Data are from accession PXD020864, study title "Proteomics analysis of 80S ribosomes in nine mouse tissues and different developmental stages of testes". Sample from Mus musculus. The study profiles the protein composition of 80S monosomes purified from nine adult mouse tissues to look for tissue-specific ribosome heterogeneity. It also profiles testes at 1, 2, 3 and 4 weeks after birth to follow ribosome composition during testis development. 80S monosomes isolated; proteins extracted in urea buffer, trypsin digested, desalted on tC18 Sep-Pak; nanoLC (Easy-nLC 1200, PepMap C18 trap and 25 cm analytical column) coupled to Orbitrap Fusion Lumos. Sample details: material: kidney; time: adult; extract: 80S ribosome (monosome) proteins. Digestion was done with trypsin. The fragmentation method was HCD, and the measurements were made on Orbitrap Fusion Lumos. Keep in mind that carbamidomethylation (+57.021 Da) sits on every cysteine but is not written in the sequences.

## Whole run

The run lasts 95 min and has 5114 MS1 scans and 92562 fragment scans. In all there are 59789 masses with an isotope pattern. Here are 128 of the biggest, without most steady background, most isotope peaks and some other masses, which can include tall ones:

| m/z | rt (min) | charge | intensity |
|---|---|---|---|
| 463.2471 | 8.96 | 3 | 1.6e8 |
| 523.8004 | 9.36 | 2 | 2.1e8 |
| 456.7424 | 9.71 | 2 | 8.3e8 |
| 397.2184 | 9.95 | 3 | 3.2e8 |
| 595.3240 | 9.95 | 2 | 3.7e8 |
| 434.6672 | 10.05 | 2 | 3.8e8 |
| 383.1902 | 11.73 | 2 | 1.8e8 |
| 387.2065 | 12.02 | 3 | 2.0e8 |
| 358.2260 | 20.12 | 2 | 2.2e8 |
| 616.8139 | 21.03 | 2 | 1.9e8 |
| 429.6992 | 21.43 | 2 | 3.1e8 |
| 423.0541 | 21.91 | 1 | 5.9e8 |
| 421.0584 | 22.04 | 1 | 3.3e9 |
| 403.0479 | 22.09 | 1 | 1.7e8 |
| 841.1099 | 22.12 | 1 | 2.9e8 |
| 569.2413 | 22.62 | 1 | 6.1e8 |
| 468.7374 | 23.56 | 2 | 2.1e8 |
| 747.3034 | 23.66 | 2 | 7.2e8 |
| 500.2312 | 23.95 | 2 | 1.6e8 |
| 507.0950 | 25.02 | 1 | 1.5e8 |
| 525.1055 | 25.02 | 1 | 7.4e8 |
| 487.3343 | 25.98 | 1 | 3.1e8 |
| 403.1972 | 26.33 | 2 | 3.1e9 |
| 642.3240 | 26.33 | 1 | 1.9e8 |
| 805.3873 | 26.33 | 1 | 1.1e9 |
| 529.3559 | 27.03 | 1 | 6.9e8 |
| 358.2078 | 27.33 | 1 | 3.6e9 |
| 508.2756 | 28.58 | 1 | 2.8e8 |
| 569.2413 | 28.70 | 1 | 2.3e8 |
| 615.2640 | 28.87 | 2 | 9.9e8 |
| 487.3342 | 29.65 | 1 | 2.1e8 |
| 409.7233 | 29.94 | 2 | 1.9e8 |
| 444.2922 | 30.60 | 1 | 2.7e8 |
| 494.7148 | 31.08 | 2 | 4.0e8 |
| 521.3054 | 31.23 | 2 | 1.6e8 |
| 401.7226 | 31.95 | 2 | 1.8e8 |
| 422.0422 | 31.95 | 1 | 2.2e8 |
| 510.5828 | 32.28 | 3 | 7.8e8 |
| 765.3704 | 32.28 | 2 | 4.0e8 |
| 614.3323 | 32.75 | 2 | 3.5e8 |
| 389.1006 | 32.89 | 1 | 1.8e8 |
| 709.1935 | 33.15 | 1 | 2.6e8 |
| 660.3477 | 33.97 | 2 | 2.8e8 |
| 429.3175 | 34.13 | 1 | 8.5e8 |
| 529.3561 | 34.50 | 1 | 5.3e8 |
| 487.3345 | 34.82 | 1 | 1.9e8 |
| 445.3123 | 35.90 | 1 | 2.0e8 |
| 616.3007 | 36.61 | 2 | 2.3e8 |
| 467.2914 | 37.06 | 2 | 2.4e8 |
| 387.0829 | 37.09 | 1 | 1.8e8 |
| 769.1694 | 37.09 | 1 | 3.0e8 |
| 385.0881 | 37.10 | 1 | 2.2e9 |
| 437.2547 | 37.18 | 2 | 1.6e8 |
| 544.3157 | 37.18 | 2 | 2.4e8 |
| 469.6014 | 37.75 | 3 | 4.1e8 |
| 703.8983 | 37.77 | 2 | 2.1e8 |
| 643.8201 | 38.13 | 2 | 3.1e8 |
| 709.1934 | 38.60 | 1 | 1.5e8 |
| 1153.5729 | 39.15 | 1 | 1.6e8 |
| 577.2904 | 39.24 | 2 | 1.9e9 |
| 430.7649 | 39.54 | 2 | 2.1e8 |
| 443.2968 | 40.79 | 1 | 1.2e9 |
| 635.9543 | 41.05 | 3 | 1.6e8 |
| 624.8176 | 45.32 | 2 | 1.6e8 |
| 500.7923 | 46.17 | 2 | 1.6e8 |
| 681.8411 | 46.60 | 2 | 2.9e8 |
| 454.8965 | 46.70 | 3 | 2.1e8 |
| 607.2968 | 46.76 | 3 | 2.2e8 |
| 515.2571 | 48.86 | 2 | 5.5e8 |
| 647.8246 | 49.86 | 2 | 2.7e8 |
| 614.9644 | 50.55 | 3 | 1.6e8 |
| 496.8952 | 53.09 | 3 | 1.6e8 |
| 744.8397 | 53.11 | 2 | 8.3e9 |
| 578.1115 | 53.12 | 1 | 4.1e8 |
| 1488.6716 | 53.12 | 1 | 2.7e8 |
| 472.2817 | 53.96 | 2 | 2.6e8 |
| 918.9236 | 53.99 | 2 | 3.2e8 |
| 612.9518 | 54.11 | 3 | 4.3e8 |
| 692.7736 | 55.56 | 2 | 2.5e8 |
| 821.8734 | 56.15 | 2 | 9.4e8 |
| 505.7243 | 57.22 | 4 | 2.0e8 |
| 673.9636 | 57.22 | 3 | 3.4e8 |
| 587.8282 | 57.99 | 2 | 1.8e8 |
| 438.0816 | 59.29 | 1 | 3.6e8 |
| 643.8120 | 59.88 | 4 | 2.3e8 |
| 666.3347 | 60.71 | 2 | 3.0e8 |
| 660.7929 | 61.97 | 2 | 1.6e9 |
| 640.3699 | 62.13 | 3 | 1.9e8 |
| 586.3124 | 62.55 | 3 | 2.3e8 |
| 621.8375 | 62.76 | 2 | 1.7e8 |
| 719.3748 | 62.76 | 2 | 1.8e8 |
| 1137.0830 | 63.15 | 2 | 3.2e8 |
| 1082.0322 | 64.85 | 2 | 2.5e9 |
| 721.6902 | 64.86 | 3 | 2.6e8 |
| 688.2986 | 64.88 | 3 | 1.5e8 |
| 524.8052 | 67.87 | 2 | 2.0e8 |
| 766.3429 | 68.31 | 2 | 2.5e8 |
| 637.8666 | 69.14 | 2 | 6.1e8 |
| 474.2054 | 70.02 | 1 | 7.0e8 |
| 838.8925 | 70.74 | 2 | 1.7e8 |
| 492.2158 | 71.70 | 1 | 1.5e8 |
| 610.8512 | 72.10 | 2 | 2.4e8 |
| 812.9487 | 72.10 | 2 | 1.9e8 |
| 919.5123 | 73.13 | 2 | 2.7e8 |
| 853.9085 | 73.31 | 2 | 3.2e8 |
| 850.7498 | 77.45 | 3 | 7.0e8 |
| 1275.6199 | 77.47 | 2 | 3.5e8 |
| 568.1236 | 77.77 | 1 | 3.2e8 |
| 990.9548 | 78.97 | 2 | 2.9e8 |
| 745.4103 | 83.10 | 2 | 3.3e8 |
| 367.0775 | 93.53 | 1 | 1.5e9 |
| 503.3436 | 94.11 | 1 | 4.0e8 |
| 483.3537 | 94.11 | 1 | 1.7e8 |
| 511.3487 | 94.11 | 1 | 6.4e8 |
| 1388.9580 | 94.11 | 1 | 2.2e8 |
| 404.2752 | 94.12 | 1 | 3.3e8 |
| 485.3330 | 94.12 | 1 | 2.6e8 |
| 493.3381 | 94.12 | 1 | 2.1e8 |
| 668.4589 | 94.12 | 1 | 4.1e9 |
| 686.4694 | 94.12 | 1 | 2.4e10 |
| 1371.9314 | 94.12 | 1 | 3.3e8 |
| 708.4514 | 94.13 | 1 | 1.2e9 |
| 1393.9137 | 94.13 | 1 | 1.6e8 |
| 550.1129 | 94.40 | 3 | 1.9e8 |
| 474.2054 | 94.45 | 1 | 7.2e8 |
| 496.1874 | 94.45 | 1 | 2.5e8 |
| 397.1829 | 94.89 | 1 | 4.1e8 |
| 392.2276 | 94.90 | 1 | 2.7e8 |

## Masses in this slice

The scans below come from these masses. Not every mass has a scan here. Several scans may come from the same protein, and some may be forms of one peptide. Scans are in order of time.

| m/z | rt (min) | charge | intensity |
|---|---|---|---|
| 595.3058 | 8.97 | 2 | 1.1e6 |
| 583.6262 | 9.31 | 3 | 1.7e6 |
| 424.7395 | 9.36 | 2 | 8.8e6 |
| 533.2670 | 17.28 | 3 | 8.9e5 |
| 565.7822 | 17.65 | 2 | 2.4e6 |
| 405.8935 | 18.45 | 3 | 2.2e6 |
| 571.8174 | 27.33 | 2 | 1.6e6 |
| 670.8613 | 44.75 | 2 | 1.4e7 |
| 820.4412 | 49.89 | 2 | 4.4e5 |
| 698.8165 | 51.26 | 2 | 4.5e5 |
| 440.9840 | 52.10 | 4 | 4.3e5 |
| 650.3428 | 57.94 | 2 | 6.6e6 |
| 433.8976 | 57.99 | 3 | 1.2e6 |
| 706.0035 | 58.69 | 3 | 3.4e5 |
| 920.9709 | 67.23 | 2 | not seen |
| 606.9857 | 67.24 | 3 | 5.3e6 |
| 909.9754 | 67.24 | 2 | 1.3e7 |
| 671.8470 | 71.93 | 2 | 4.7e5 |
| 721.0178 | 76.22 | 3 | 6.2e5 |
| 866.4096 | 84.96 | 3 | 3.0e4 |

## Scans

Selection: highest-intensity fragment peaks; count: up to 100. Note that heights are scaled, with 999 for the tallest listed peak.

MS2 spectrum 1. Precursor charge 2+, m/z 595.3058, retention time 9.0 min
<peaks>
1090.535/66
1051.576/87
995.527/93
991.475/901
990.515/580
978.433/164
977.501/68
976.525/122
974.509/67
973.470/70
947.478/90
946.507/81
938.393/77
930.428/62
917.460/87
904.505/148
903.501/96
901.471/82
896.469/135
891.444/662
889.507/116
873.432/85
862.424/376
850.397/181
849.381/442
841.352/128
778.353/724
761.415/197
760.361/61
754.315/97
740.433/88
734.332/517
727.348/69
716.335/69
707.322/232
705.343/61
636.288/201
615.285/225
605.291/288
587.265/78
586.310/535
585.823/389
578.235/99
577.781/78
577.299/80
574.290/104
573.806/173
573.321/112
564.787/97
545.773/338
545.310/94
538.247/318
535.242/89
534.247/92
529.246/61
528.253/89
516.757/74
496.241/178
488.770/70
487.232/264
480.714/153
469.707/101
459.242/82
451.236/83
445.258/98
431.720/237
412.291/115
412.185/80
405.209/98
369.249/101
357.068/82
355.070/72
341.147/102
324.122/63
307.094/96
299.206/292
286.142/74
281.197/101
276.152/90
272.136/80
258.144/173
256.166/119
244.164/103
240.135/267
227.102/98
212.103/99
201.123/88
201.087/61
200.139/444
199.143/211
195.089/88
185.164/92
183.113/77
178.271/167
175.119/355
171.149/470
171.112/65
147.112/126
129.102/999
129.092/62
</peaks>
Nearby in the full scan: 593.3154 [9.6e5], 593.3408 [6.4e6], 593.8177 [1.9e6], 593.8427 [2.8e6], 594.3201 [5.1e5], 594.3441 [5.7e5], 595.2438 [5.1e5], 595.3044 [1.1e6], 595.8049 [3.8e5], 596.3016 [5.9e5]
Ions assigned:
mz,ion
175.119,y1 +R
405.209,y3 +TE
534.247,y4 +E
605.291,y5 +A
734.332,y6 +E
862.424,y7 +K
431.720,y7 2+
991.475,y8 +E
496.241,y8 2+
1090.535,y9 +V
545.773,y9 2+
199.143,b2 +VV
716.335,y6-H2O
973.470,y8-H2O
487.232,y8-H2O 2+
171.149,a2
586.310,parent-H2O 2+
Peptide call: VVEKEAETER
Conf.: very strong
Protein: Erlin-2 (Erlin2, Q8BFZ9) (or a close relative)

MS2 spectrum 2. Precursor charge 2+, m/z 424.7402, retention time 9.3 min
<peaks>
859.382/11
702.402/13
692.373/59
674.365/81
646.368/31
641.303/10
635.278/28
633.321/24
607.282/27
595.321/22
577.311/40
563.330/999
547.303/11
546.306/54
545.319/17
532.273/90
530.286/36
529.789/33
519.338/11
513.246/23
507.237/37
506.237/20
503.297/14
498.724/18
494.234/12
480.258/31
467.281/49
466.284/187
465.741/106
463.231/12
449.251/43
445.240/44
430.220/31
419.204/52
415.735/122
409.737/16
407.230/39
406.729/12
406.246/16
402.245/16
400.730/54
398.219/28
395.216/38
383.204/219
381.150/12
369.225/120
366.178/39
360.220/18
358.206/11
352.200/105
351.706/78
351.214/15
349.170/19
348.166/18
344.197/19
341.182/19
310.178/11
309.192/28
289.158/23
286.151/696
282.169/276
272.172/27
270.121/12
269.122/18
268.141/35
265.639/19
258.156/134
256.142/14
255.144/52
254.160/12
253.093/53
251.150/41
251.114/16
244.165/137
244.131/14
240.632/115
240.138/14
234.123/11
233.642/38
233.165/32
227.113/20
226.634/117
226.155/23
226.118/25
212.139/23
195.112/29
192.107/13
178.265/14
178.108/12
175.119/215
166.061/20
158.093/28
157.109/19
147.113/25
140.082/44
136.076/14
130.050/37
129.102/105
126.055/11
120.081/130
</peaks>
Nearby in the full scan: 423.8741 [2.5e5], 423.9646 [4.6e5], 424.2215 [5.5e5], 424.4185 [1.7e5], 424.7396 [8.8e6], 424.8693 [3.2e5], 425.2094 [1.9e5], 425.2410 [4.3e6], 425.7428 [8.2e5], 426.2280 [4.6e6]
Ions assigned:
mz,ion
175.119,y1 +R
272.172,y2 +P
692.373,y6
577.311,b5
289.158,b5 2+
674.365,b6 +P
157.109,y1-H2O
158.093,y1-NH3
254.160,y2-H2O
255.144,y2-NH3
646.368,a6
415.735,parent-H2O 2+
120.081,imm. F
Peptide call: RFVSSPR
Conf.: moderate
Protein: A disintegrin and metalloproteinase with thrombospondin motifs 1 (Adamts1, P97857), if the peptide is right

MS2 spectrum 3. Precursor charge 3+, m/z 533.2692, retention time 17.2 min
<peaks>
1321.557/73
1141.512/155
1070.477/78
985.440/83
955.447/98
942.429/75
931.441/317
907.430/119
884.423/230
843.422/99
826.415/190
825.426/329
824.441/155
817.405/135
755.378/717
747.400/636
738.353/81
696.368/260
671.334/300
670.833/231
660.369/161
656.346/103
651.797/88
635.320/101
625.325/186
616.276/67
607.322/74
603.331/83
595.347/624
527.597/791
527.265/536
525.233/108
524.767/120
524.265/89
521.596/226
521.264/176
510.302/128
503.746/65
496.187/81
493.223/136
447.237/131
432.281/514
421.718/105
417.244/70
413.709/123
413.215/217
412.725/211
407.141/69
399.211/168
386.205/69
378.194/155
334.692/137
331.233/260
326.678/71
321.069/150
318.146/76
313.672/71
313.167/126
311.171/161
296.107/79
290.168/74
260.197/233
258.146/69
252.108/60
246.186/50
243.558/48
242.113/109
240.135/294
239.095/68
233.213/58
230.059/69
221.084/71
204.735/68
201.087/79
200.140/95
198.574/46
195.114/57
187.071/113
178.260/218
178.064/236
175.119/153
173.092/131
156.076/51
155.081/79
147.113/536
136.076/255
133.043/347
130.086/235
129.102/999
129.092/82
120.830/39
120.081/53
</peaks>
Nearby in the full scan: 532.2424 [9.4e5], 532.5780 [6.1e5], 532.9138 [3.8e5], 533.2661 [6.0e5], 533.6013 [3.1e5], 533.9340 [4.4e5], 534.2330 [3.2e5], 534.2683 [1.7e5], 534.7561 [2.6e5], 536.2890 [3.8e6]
Ions assigned:
mz,ion
147.113,y1 +K
260.197,y2 +L
331.233,y3 +A
432.281,y4 +T
595.347,y5 +Y
755.378,y6 +C
378.194,y6 2+
884.423,y7 +E
955.447,y8 +A
1070.477,y9 +D
1141.512,y10 +A
635.320,y11 2+ +K
670.833,y12 2+ +A
258.146,b2 +EK
843.422,b8
129.102,y1-H2O
130.086,y1-NH3
738.353,y6-NH3
240.135,b2-H2O
311.171,b3-H2O
510.302,b5-H2O
625.325,b6-H2O
313.167,b6-H2O 2+
696.368,b7-H2O
825.426,b8-H2O
413.215,b8-H2O 2+
985.440,b9-H2O
493.223,b9-H2O 2+
1321.557,b12-NH3
527.265,parent-H2O 3+
527.597,parent-NH3 3+
155.081,internal TA-H2O
173.092,internal TA
187.071,internal AD
200.140,internal KA
201.087,internal AE
386.205,internal AKAD
496.187,internal CYTA
133.043,imm. C(cam)
136.076,imm. Y
671.334,y12 2+ isotope
Peptide call: EKAKADAECYTALK
Conf.: very strong
Protein: Erlin-2 (Erlin2, Q8BFZ9)

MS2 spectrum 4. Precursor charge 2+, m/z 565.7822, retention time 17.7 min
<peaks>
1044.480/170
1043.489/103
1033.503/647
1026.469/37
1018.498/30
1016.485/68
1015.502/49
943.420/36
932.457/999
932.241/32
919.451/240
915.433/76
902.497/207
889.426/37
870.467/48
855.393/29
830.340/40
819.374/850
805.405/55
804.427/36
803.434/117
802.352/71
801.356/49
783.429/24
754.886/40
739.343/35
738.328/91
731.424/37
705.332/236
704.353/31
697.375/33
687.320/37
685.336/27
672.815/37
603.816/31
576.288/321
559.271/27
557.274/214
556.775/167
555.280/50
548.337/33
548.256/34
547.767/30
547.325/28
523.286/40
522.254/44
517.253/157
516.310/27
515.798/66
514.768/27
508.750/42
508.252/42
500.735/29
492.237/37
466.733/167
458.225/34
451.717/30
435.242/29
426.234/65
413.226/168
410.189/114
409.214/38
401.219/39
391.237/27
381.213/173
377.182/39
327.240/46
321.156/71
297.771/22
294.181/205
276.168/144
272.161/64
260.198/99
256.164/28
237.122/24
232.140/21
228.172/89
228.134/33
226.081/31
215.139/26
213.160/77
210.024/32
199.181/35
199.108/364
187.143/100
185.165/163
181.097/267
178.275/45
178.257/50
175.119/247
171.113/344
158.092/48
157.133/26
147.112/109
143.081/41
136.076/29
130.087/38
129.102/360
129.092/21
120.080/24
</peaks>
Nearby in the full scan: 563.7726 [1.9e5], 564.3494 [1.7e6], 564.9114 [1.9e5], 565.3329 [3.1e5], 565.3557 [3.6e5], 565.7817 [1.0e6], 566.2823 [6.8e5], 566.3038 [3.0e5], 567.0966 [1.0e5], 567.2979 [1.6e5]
Ions assigned:
mz,ion
175.119,y1 +R
276.168,y2 +T
413.226,y3 +H
576.288,y4 +Y
705.332,y5 +E
819.374,y6 +N
410.189,y6 2+
932.457,y7 +L
466.733,y7 2+
1033.503,y8 +T
517.253,y8 2+
199.108,b2 +PT
426.234,b4 +LN
555.280,b5 +E
855.393,b7 +YH
158.092,y1-NH3
687.320,y5-H2O
801.356,y6-H2O
802.352,y6-NH3
915.433,y7-NH3
1015.502,y8-H2O
1016.485,y8-NH3
508.252,y8-H2O 2+
181.097,b2-H2O
294.181,b3-H2O
171.113,a2
556.775,parent-H2O 2+
557.274,parent-NH3 2+
187.143,internal TL-CO
215.139,internal TL
228.134,internal LN
458.225,internal TLNE
136.076,imm. Y
508.750,y8-H2O 2+ isotope
Peptide call: PTLNEYHTR
Conf.: very strong
Protein: Apolipoprotein A-I (Apoa1, Q00623)

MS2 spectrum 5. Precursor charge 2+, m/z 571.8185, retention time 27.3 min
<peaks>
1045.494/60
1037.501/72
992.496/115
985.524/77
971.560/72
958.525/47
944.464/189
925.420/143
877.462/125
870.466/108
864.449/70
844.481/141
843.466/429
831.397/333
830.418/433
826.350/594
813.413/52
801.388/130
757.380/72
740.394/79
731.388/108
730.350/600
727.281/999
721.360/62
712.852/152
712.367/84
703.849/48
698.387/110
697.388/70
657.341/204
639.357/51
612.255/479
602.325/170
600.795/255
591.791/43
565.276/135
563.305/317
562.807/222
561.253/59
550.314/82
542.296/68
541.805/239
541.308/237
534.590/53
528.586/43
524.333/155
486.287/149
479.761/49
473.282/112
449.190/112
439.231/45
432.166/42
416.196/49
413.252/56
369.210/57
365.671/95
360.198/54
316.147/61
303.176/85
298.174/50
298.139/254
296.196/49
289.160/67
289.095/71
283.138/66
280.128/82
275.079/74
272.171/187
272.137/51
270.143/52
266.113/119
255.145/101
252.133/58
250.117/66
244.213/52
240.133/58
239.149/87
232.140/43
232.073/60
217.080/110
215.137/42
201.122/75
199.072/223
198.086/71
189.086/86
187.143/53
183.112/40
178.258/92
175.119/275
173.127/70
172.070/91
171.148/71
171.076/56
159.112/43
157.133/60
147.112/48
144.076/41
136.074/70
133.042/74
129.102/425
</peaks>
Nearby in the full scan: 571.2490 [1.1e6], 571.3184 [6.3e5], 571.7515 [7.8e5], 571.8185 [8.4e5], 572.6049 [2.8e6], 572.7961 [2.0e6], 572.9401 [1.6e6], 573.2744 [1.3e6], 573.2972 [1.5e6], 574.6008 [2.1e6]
Ions assigned:
mz,ion
175.119,y1 +R
232.140,y2 +G
360.198,y3 +Q
473.282,y4 +L
602.325,y5 +E
843.466,y7 +LQ
971.560,y8 +K
486.287,y8 2+
172.070,b1 +[+43.0058]-Q
413.252,b3 +KL
541.308,b4 +Q
712.367,y6-H2O
283.138,b2-NH3
144.076,a1
272.171,a2
562.807,parent-H2O 2+
563.305,parent-NH3 2+
Peptide call: [+43.0058]-QKLQELQGR
Conf.: strong
Protein: Apolipoprotein A-I (Apoa1, Q00623)

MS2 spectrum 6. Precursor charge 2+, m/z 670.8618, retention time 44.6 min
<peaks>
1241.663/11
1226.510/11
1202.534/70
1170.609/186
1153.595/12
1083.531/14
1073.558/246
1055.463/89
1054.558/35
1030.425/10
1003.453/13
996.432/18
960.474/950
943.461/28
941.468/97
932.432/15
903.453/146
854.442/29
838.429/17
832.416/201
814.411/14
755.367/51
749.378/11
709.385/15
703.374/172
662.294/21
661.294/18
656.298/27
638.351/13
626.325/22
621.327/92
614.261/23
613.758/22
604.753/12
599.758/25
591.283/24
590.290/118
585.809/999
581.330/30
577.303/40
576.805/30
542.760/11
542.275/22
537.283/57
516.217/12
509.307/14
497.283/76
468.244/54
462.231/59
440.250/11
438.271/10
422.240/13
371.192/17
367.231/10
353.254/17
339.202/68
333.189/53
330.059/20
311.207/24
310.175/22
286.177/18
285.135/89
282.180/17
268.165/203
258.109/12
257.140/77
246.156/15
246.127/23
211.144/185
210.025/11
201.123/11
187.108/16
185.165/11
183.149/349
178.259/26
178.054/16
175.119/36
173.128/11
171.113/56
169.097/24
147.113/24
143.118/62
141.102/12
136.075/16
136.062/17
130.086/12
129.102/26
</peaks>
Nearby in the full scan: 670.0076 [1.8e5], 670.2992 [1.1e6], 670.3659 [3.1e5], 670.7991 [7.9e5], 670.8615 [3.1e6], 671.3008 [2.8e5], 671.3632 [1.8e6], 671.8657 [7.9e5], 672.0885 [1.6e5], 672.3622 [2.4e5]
Ions assigned:
mz,ion
175.119,y1 +R
246.156,y2 +A
333.189,y3 +S
462.231,y4 +E
590.290,y5 +Q
703.374,y6 +L
832.416,y7 +E
903.453,y8 +A
960.474,y9 +G
1073.558,y10 +L
537.283,y10 2+
1170.609,y11 +P
585.809,y11 2+
621.327,y12 2+ +A
171.113,b2 +VA
268.165,b3 +P
438.271,b5 +LG
509.307,b6 +A
638.351,b7 +E
814.411,y7-H2O
1153.595,y11-NH3
576.805,y11-H2O 2+
143.118,a2
141.102,internal AP-CO
169.097,internal AP
183.149,internal PL-CO
211.144,internal PL
258.109,internal QE
282.180,internal APL
339.202,internal APLG
371.192,internal ELQ
468.244,internal PLGAE
581.330,internal PLGAEL
577.303,y11-H2O 2+ isotope
Peptide call: VAPLGAELQESAR
Conf.: very strong
Protein: Apolipoprotein A-I (Apoa1, Q00623)
Likely also present: VSVISVEEPPQR, 2+, precursor 670.36. Ions: b2 187.108, b3 286.177, y4 497.283, y5 626.325, y6 755.367, y7 854.442, y8 941.468, y9 1054.558

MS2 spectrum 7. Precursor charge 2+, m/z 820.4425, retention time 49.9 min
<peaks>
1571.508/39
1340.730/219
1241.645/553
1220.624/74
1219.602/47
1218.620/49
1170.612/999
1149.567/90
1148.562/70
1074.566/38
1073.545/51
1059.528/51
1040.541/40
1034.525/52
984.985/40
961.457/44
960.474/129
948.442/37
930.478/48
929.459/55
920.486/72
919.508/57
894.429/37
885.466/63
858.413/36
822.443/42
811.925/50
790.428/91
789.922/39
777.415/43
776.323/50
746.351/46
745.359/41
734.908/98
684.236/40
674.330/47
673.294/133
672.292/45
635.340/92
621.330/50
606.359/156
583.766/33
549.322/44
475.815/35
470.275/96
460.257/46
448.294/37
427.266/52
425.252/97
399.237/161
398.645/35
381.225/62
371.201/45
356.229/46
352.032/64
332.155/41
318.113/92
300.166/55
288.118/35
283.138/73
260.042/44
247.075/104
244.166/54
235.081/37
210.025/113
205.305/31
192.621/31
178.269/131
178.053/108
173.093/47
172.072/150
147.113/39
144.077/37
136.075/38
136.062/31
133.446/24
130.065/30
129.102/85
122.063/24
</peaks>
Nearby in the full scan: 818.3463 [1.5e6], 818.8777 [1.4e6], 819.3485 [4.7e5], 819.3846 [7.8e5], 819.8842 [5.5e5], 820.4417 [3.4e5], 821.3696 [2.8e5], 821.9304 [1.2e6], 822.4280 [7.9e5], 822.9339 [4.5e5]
Ions assigned:
mz,ion
960.474,y9
1073.545,y10 +L
1170.612,y11 +P
1241.645,y12 +A
621.330,y12 2+
1340.730,y13 +V
734.908,y14 2+ +K
172.072,b1 +[+43.0058]-Q
300.166,b2 +K
399.237,b3 +V
470.275,b4 +A
283.138,b2-NH3
381.225,b3-H2O
549.322,b5-H2O
919.508,b9-H2O
920.486,b9-NH3
460.257,b9-H2O 2+
144.077,a1
811.925,parent-NH3 2+
288.118,internal ESA
Peptide call: [+43.0058]-QKVAPLGAELQESAR
Conf.: weak
Protein: Apolipoprotein A-I (Apoa1, Q00623), if the peptide is right

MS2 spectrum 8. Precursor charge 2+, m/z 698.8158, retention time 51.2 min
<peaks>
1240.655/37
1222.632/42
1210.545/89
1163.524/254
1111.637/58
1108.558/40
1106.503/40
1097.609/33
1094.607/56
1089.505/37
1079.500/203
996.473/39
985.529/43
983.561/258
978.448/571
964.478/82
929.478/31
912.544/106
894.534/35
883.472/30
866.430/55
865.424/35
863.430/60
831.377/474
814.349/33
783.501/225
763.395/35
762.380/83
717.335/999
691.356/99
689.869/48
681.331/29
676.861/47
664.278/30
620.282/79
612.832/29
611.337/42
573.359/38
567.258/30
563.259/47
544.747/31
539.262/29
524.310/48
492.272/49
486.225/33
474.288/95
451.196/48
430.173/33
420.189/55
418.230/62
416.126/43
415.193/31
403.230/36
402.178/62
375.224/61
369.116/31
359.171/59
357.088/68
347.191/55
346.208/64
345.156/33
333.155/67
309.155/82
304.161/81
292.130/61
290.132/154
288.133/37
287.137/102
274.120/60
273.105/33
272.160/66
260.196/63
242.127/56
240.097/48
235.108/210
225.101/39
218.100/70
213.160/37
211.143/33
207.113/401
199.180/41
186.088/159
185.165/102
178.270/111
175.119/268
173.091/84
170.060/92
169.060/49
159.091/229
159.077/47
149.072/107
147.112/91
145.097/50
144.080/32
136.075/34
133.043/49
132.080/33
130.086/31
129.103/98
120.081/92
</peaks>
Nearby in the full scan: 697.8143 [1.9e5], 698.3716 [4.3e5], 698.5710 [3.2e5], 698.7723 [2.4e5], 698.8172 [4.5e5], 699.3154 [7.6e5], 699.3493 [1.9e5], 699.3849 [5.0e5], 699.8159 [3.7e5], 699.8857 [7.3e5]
Ions assigned:
mz,ion
147.112,y1 +K
347.191,y3 +AE
418.230,y4 +A
691.356,y6 +CL
762.380,y7 +A
863.430,y8 +T
964.478,y9 +T
1079.500,y10 +D
1210.545,y11 +M
129.103,y1-H2O
130.086,y1-NH3
290.132,a2
133.043,imm. C(cam)
159.091,imm. W
Peptide call: WMDTTACLAAEK
Conf.: strong
Protein: Acetyl-coenzyme A thioesterase (Acot12, Q9DBK0)
Likely also present: SFGQFNPGCVER, 2+, precursor 699.32. Ions: y1 175.119, b2 235.108, b3 292.130, y2 304.161, y3 403.230, b4 420.189, y4 563.259, b5 567.258, y5 620.282, y6 717.335, y7 831.377, y8 978.448, y9 1106.503, y10 1163.524

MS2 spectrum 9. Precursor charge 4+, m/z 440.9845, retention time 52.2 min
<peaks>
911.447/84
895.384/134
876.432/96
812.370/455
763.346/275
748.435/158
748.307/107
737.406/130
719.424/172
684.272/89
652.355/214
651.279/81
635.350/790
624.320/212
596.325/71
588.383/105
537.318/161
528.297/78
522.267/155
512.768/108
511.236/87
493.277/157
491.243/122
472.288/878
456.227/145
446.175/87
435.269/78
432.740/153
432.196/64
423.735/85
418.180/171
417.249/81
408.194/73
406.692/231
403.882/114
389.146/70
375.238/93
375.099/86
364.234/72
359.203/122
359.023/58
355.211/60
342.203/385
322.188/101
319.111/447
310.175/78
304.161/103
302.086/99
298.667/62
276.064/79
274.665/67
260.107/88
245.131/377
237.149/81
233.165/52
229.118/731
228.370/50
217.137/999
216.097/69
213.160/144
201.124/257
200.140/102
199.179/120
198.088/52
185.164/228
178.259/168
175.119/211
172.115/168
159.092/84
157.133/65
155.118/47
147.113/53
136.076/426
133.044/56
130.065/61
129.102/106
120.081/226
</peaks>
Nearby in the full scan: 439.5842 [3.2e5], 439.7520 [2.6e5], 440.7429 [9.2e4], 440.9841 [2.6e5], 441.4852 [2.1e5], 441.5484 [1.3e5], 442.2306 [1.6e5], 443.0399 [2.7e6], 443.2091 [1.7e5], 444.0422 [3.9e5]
Ions assigned:
mz,ion
147.113,y1 +K
537.318,y4 +AYR
812.370,y6 +CD
406.692,y6 2+
911.447,y7 +V
456.227,y7 2+
512.768,y8 2+ +L
364.234,b3 +LLH
493.277,b4 +E
624.320,b5 +M
737.406,b6 +I
129.102,y1-H2O
199.179,a2
596.325,a5
133.044,imm. C(cam)
136.076,imm. Y
Peptide call: LLHEMILVCDAYRK
Conf.: very strong
Protein: Coatomer subunit beta (Copb1, Q9JIF7)

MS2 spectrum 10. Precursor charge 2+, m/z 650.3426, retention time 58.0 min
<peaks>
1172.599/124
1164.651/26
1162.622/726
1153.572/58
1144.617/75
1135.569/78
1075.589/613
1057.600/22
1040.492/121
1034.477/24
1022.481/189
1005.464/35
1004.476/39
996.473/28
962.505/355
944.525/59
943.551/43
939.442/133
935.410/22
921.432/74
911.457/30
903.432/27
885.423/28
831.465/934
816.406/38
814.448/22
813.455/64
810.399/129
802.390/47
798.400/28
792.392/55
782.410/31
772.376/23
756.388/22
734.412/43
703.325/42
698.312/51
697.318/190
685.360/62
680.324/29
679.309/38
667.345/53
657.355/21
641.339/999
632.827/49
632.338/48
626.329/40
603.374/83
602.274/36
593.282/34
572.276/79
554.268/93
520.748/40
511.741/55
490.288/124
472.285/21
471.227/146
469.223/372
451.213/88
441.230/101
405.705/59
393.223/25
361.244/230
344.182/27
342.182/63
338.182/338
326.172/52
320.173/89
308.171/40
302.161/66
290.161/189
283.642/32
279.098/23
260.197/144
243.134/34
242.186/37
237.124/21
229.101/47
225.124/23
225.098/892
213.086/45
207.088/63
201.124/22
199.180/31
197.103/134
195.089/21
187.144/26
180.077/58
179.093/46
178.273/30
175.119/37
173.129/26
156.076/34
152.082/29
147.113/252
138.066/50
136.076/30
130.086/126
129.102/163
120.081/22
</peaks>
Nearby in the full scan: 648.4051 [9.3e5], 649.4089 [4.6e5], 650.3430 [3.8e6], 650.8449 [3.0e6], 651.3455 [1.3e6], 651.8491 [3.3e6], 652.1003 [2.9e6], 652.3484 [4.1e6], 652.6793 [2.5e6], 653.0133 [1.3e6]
Ions assigned:
mz,ion
147.113,y1 +K
260.197,y2 +L
361.244,y3 +T
490.288,y4 +E
603.374,y5 +L
734.412,y6 +M
831.465,y7 +P
962.505,y8 +M
1075.589,y9 +L
1162.622,y10 +S
225.098,b2 +HS
338.182,b3 +L
469.223,b4 +M
283.642,b5 2+ +P
697.318,b6 +M
810.399,b7 +L
405.705,b7 2+
939.442,b8 +E
1040.492,b9 +T
520.748,b9 2+
1153.572,b10 +L
129.102,y1-H2O
130.086,y1-NH3
242.186,y2-H2O
813.455,y7-H2O
1144.617,y10-H2O
207.088,b2-H2O
320.173,b3-H2O
451.213,b4-H2O
679.309,b6-H2O
792.392,b7-H2O
921.432,b8-H2O
1022.481,b9-H2O
511.741,b9-H2O 2+
1135.569,b10-H2O
197.103,a2
441.230,a4
782.410,a7
641.339,parent-H2O 2+
173.129,internal SL-CO
201.124,internal SL
225.124,internal LE-H2O
229.101,internal MP
243.134,internal LE
326.172,internal LET-H2O
342.182,internal LMP
344.182,internal LET
471.227,internal PMLE
572.276,internal PMLET
685.360,internal PMLETL
Peptide call: HSLMPMLETLK
Conf.: very strong
Protein: Apolipoprotein A-I (Apoa1, Q00623)

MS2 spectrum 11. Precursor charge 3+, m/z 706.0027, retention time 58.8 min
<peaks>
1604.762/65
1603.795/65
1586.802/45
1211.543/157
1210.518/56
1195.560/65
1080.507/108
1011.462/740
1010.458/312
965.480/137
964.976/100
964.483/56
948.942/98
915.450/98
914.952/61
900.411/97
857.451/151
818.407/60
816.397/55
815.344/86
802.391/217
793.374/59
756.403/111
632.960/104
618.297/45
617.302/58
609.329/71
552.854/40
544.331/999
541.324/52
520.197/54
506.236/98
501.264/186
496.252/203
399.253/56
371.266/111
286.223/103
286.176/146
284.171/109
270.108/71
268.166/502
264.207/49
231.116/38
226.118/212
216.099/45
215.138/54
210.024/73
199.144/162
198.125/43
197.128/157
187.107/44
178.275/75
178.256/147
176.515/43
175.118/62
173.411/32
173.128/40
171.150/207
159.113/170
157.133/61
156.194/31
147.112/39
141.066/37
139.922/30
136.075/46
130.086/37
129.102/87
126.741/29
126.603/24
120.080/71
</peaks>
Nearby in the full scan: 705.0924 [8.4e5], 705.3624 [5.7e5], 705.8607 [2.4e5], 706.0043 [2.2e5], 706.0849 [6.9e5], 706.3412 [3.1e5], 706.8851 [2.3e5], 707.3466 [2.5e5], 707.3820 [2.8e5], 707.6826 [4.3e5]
Ions assigned:
mz,ion
147.112,y1 +K
284.171,y2 +H
496.252,y4 +PD
609.329,y5 +L
756.403,y6 +F
857.451,y7 +T
1603.795,y14
802.391,y14 2+
914.952,y16 2+ +PQ
129.102,y1-H2O
130.086,y1-NH3
793.374,y14-H2O 2+
141.066,b2-H2O
270.108,b3-H2O
120.080,imm. F
136.075,imm. Y
915.450,y16 2+ isotope
Peptide call: ASEPQPSGYDNLTFLPDHK
Conf.: strong
Protein: Cadherin-related family member 5 (Cdhr5, Q8VHF2)

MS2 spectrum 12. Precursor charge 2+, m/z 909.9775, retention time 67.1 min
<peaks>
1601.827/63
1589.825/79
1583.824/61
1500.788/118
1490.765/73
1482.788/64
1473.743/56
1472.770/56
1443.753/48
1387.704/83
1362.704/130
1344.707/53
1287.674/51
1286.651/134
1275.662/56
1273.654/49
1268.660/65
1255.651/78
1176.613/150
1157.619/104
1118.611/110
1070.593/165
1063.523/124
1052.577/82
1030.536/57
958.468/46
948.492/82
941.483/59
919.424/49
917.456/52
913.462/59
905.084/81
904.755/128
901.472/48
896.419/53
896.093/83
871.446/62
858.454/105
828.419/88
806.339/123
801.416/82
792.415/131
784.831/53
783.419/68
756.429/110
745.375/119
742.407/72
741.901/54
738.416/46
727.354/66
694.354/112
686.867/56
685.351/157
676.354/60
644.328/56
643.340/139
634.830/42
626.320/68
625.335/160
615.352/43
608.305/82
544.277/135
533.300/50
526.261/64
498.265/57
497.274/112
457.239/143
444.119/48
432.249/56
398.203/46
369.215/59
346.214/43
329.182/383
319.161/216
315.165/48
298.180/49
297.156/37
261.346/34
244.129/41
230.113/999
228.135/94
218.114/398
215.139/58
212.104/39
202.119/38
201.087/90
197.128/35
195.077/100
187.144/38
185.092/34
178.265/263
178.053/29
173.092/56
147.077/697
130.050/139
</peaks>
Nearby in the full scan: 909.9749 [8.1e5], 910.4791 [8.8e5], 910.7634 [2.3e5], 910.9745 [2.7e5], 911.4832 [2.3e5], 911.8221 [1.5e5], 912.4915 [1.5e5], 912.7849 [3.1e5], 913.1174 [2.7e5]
Ions assigned:
mz,ion
147.077,y1 +Q
218.114,y2 +A
319.161,y3 +T
432.249,y4 +L
533.300,y5 +T
948.492,y9
1063.523,y10 +D
1176.613,y11 +I
1275.662,y12 +V
1362.704,y13 +S
1490.765,y14 +Q
1589.825,y15 +V
230.113,b2 +TQ
329.182,b3 +V
457.239,b4 +Q
544.277,b5 +S
643.340,b6 +V
756.429,b7 +I
871.446,b8 +D
1070.593,b10 +KA
1157.619,b11 +S
1286.651,b12 +E
1387.704,b13 +T
694.354,b13 2+
1500.788,b14 +L
1601.827,b15 +T
801.416,b15 2+
130.050,y1-NH3
201.087,y2-NH3
644.328,y6-H2O
1344.707,y13-H2O
1472.770,y14-H2O
1473.743,y14-NH3
212.104,b2-H2O
526.261,b5-H2O
625.335,b6-H2O
626.320,b6-NH3
738.416,b7-H2O
1052.577,b10-H2O
1268.660,b12-H2O
634.830,b12-H2O 2+
685.351,b13-H2O 2+
1482.788,b14-H2O
741.901,b14-H2O 2+
1583.824,b15-H2O
792.415,b15-H2O 2+
828.419,b16-NH3 2+
202.119,a2
901.472,parent-NH3 2+
173.092,internal TA
187.144,internal TL-CO
197.128,internal TL-H2O
215.139,internal TL
228.135,internal QV
244.129,internal DK
297.156,internal VQS-H2O
315.165,internal VQS
742.407,b14-H2O 2+ isotope
Peptide call: TQVQSVIDKASETLTAQ
Conf.: very strong
Protein: Apolipoprotein A-I (Apoa1, Q00623)

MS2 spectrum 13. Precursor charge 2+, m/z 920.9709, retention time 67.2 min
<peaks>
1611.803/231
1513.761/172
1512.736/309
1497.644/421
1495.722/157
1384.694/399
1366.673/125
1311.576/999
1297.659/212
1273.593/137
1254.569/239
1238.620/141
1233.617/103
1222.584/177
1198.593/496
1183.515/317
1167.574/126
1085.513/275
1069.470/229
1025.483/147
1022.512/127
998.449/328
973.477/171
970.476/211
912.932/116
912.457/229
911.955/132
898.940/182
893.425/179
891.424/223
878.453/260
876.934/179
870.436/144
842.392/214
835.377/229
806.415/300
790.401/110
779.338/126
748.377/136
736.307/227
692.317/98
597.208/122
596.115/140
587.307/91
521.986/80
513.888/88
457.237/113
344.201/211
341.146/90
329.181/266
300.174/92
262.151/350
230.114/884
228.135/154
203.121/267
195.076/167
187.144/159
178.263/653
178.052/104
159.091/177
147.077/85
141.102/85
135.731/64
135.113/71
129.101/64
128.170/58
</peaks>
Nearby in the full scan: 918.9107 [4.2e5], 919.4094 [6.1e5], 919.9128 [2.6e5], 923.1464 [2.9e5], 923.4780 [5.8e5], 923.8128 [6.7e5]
Relative to scan 12, this peptide measures about 21.99 Da heavier. Recurring here: scan 12's b2, b3, b4 and y1. Moved by the same mass: that scan's y9 to 970.476, y10 to 1085.513, y11 to 1198.593, y12 to 1297.659, y13 to 1384.694.
Ions assigned:
mz,ion
147.077,y1 +Q
842.392,y8
970.476,y9 +K
1085.513,y10 +D
1198.593,y11 +I
1297.659,y12 +V
1384.694,y13 +S
1512.736,y14 +Q
1611.803,y15 +V
806.415,y15 2+
870.436,y16 2+ +Q
230.114,b2 +TQ
329.181,b3 +V
457.237,b4 +Q
1366.673,y13-H2O
1495.722,y14-NH3
748.377,y14-NH3 2+
911.955,parent-H2O 2+
912.457,parent-NH3 2+
Peptide call: TQVQSVIDKASETLTAQ and a sodium ion in place of a proton (+21.982 Da), position not fixed by the fragments
Conf.: strong
Protein: Apolipoprotein A-I (Apoa1, Q00623)

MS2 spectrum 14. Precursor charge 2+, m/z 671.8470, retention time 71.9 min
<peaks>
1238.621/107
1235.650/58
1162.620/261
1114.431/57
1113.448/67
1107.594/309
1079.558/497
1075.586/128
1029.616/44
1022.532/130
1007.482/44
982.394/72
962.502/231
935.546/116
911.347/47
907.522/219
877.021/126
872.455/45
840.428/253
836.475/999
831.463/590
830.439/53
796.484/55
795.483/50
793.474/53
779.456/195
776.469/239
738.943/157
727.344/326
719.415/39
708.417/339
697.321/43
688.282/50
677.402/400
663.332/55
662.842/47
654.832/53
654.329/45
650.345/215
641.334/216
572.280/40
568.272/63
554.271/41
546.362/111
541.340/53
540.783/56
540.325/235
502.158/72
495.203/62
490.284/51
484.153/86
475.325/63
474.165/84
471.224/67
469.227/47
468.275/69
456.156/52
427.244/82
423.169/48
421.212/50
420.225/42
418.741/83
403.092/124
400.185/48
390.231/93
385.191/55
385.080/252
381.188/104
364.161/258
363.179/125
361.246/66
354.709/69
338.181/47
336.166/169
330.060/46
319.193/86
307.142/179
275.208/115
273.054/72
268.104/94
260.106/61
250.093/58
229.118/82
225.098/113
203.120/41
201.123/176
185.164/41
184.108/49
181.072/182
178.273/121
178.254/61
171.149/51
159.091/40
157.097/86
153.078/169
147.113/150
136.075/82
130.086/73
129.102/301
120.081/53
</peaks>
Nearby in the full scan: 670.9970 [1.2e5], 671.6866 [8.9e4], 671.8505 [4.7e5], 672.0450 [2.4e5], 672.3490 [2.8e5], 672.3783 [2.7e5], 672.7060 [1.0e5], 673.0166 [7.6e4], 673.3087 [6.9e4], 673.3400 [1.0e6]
Against scan 10, this peptide measures about 43.01 Da heavier. Recurring here: that scan's y1, y3, y4, y7, y8, y9 and y10. Shifted by that mass: scan 10's b2 to 268.104, b3 to 381.188.
Ions assigned:
mz,ion
147.113,y1 +K
361.246,y3 +TL
490.284,y4 +E
831.463,y7 +PML
962.502,y8 +M
1075.586,y9 +L
1162.620,y10 +S
181.072,b1 +[+43.0058]-H
268.104,b2 +S
381.188,b3 +L
129.102,y1-H2O
130.086,y1-NH3
250.093,b2-H2O
363.179,b3-H2O
153.078,a1
662.842,parent-H2O 2+
663.332,parent-NH3 2+
Peptide call: [+43.0058]-HSLMPMLETLK
Conf.: strong
Protein: Apolipoprotein A-I (Apoa1, Q00623)

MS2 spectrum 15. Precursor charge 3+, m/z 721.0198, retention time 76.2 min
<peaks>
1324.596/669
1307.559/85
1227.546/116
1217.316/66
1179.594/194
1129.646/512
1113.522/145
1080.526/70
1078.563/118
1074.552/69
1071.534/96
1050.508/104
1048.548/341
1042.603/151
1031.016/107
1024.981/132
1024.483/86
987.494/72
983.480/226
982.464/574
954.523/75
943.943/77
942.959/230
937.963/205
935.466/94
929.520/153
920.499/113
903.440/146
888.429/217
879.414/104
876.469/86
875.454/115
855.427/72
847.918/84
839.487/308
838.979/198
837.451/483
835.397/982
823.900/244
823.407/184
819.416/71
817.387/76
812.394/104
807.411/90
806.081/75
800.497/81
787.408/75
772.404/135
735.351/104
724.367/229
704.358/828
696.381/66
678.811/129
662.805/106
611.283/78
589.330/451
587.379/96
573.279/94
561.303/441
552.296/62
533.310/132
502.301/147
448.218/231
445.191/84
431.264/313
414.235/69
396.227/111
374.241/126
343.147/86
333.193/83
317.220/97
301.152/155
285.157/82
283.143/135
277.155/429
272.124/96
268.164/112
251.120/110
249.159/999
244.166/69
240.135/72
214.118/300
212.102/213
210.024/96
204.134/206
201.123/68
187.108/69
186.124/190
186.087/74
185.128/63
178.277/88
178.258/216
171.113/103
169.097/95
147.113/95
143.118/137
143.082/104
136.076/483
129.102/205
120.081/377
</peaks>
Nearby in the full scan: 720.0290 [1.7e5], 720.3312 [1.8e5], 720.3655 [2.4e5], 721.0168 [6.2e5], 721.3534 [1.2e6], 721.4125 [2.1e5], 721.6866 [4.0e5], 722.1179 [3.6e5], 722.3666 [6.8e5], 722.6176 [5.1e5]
Ions assigned:
mz,ion
147.113,y1 +K
204.134,y2 +G
317.220,y3 +L
374.241,y4 +G
431.264,y5 +G
502.301,y6 +A
589.330,y7 +S
704.358,y8 +D
835.397,y9 +M
982.464,y10 +F
1113.522,y11 +M
1227.546,y12 +N
1324.596,y13 +P
662.805,y13 2+
942.959,y18 2+
1024.483,y19 2+ +Y
277.155,b2 +IY
724.367,b6
837.451,b7 +I
1048.548,b9 +PN
1179.594,b10 +M
129.102,y1-H2O
186.124,y2-H2O
187.108,y2-NH3
414.235,y5-NH3
817.387,y9-H2O
1307.559,y13-NH3
249.159,a2
396.227,a3
143.118,internal GL-CO
171.113,internal GL
186.087,internal AGG
212.102,internal PN
285.157,internal GGLG
301.152,internal GKD
333.193,internal FGK
448.218,internal FGKD
120.081,imm. F
136.076,imm. Y
1024.981,y19 2+ isotope
Peptide call: IYFGKDIPNMFMDSAGGLGK
Conf.: very strong
Protein: Erlin-2 (Erlin2, Q8BFZ9)

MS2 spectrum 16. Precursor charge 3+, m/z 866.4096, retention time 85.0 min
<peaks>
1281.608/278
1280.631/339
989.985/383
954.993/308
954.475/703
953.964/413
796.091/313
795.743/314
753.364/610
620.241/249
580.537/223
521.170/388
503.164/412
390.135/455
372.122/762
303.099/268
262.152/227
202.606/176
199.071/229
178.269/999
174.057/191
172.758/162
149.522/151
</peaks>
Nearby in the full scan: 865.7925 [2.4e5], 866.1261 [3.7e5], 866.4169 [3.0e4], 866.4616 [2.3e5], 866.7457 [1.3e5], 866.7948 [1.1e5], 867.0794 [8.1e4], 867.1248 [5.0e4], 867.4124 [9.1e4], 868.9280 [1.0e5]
Ions assigned:
mz,ion
262.152,y2 +SR
753.364,y7
1280.631,y12
953.964,y18 2+
174.057,b1 +[+42.0106]-M
303.099,b2 +E
390.135,b3 +S
521.170,b4 +M
620.241,b5 +V
372.122,b3-H2O
503.164,b4-H2O
Peptide call: [+42.0106]-MESMVAPGEVLMSQAIQPAHADSR
Conf.: strong
Protein: Acetyl-coenzyme A thioesterase (Acot12, Q9DBK0)

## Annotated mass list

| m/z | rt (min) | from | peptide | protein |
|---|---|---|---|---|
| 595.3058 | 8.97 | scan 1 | VVEKEAETER | Erlin2 (or a close relative) |
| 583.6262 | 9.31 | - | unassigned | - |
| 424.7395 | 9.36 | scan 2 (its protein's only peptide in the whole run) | RFVSSPR (uncertain) | Adamts1, if the peptide is right (rests on one peptide) |
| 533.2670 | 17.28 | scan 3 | EKAKADAECYTALK | Erlin2 |
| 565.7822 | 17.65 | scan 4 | PTLNEYHTR | Apoa1 |
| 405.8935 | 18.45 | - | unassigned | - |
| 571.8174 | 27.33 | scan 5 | [+43.0058]-QKLQELQGR | Apoa1 |
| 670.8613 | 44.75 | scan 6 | VAPLGAELQESAR | Apoa1 |
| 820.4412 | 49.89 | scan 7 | [+43.0058]-QKVAPLGAELQESAR (only a guess) | Apoa1, if the peptide is right |
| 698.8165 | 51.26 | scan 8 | WMDTTACLAAEK | Acot12 |
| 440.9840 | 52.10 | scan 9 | LLHEMILVCDAYRK | Copb1 |
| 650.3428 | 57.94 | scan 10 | HSLMPMLETLK | Apoa1 |
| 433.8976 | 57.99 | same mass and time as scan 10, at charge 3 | HSLMPMLETLK | Apoa1 |
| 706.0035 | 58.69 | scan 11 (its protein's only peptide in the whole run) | ASEPQPSGYDNLTFLPDHK | Cdhr5 (rests on one peptide) |
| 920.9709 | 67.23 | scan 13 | TQVQSVIDKASETLTAQ with a sodium ion in place of a proton (+21.982 Da); the site is not settled | Apoa1 |
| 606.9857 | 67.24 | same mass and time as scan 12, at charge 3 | TQVQSVIDKASETLTAQ | Apoa1 |
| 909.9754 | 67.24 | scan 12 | TQVQSVIDKASETLTAQ | Apoa1 |
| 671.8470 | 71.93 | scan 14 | [+43.0058]-HSLMPMLETLK | Apoa1 |
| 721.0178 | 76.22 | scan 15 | IYFGKDIPNMFMDSAGGLGK | Erlin2 |
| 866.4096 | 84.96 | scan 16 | [+42.0106]-MESMVAPGEVLMSQAIQPAHADSR | Acot12 |

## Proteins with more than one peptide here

- Scans 1, 3 and 15: 3 peptides of Erlin-2 (Erlin2, Q8BFZ9). These scans cover residues 202-211, 254-267 and 295-314 of its 340 residues. 1 of the peptides could also come from a close relative.
- Scans 4, 5, 6, 10, 12, 13 and 14: 5 peptides of Apolipoprotein A-I (Apoa1, Q00623). These scans cover residues 142-163, 208-216 and 237-264 of its 264 residues. Scan 7 may belong here too.
- Scans 8 and 16: 2 peptides of Acetyl-coenzyme A thioesterase (Acot12, Q9DBK0). These scans cover residues 1-24 and 35-46 of its 556 residues.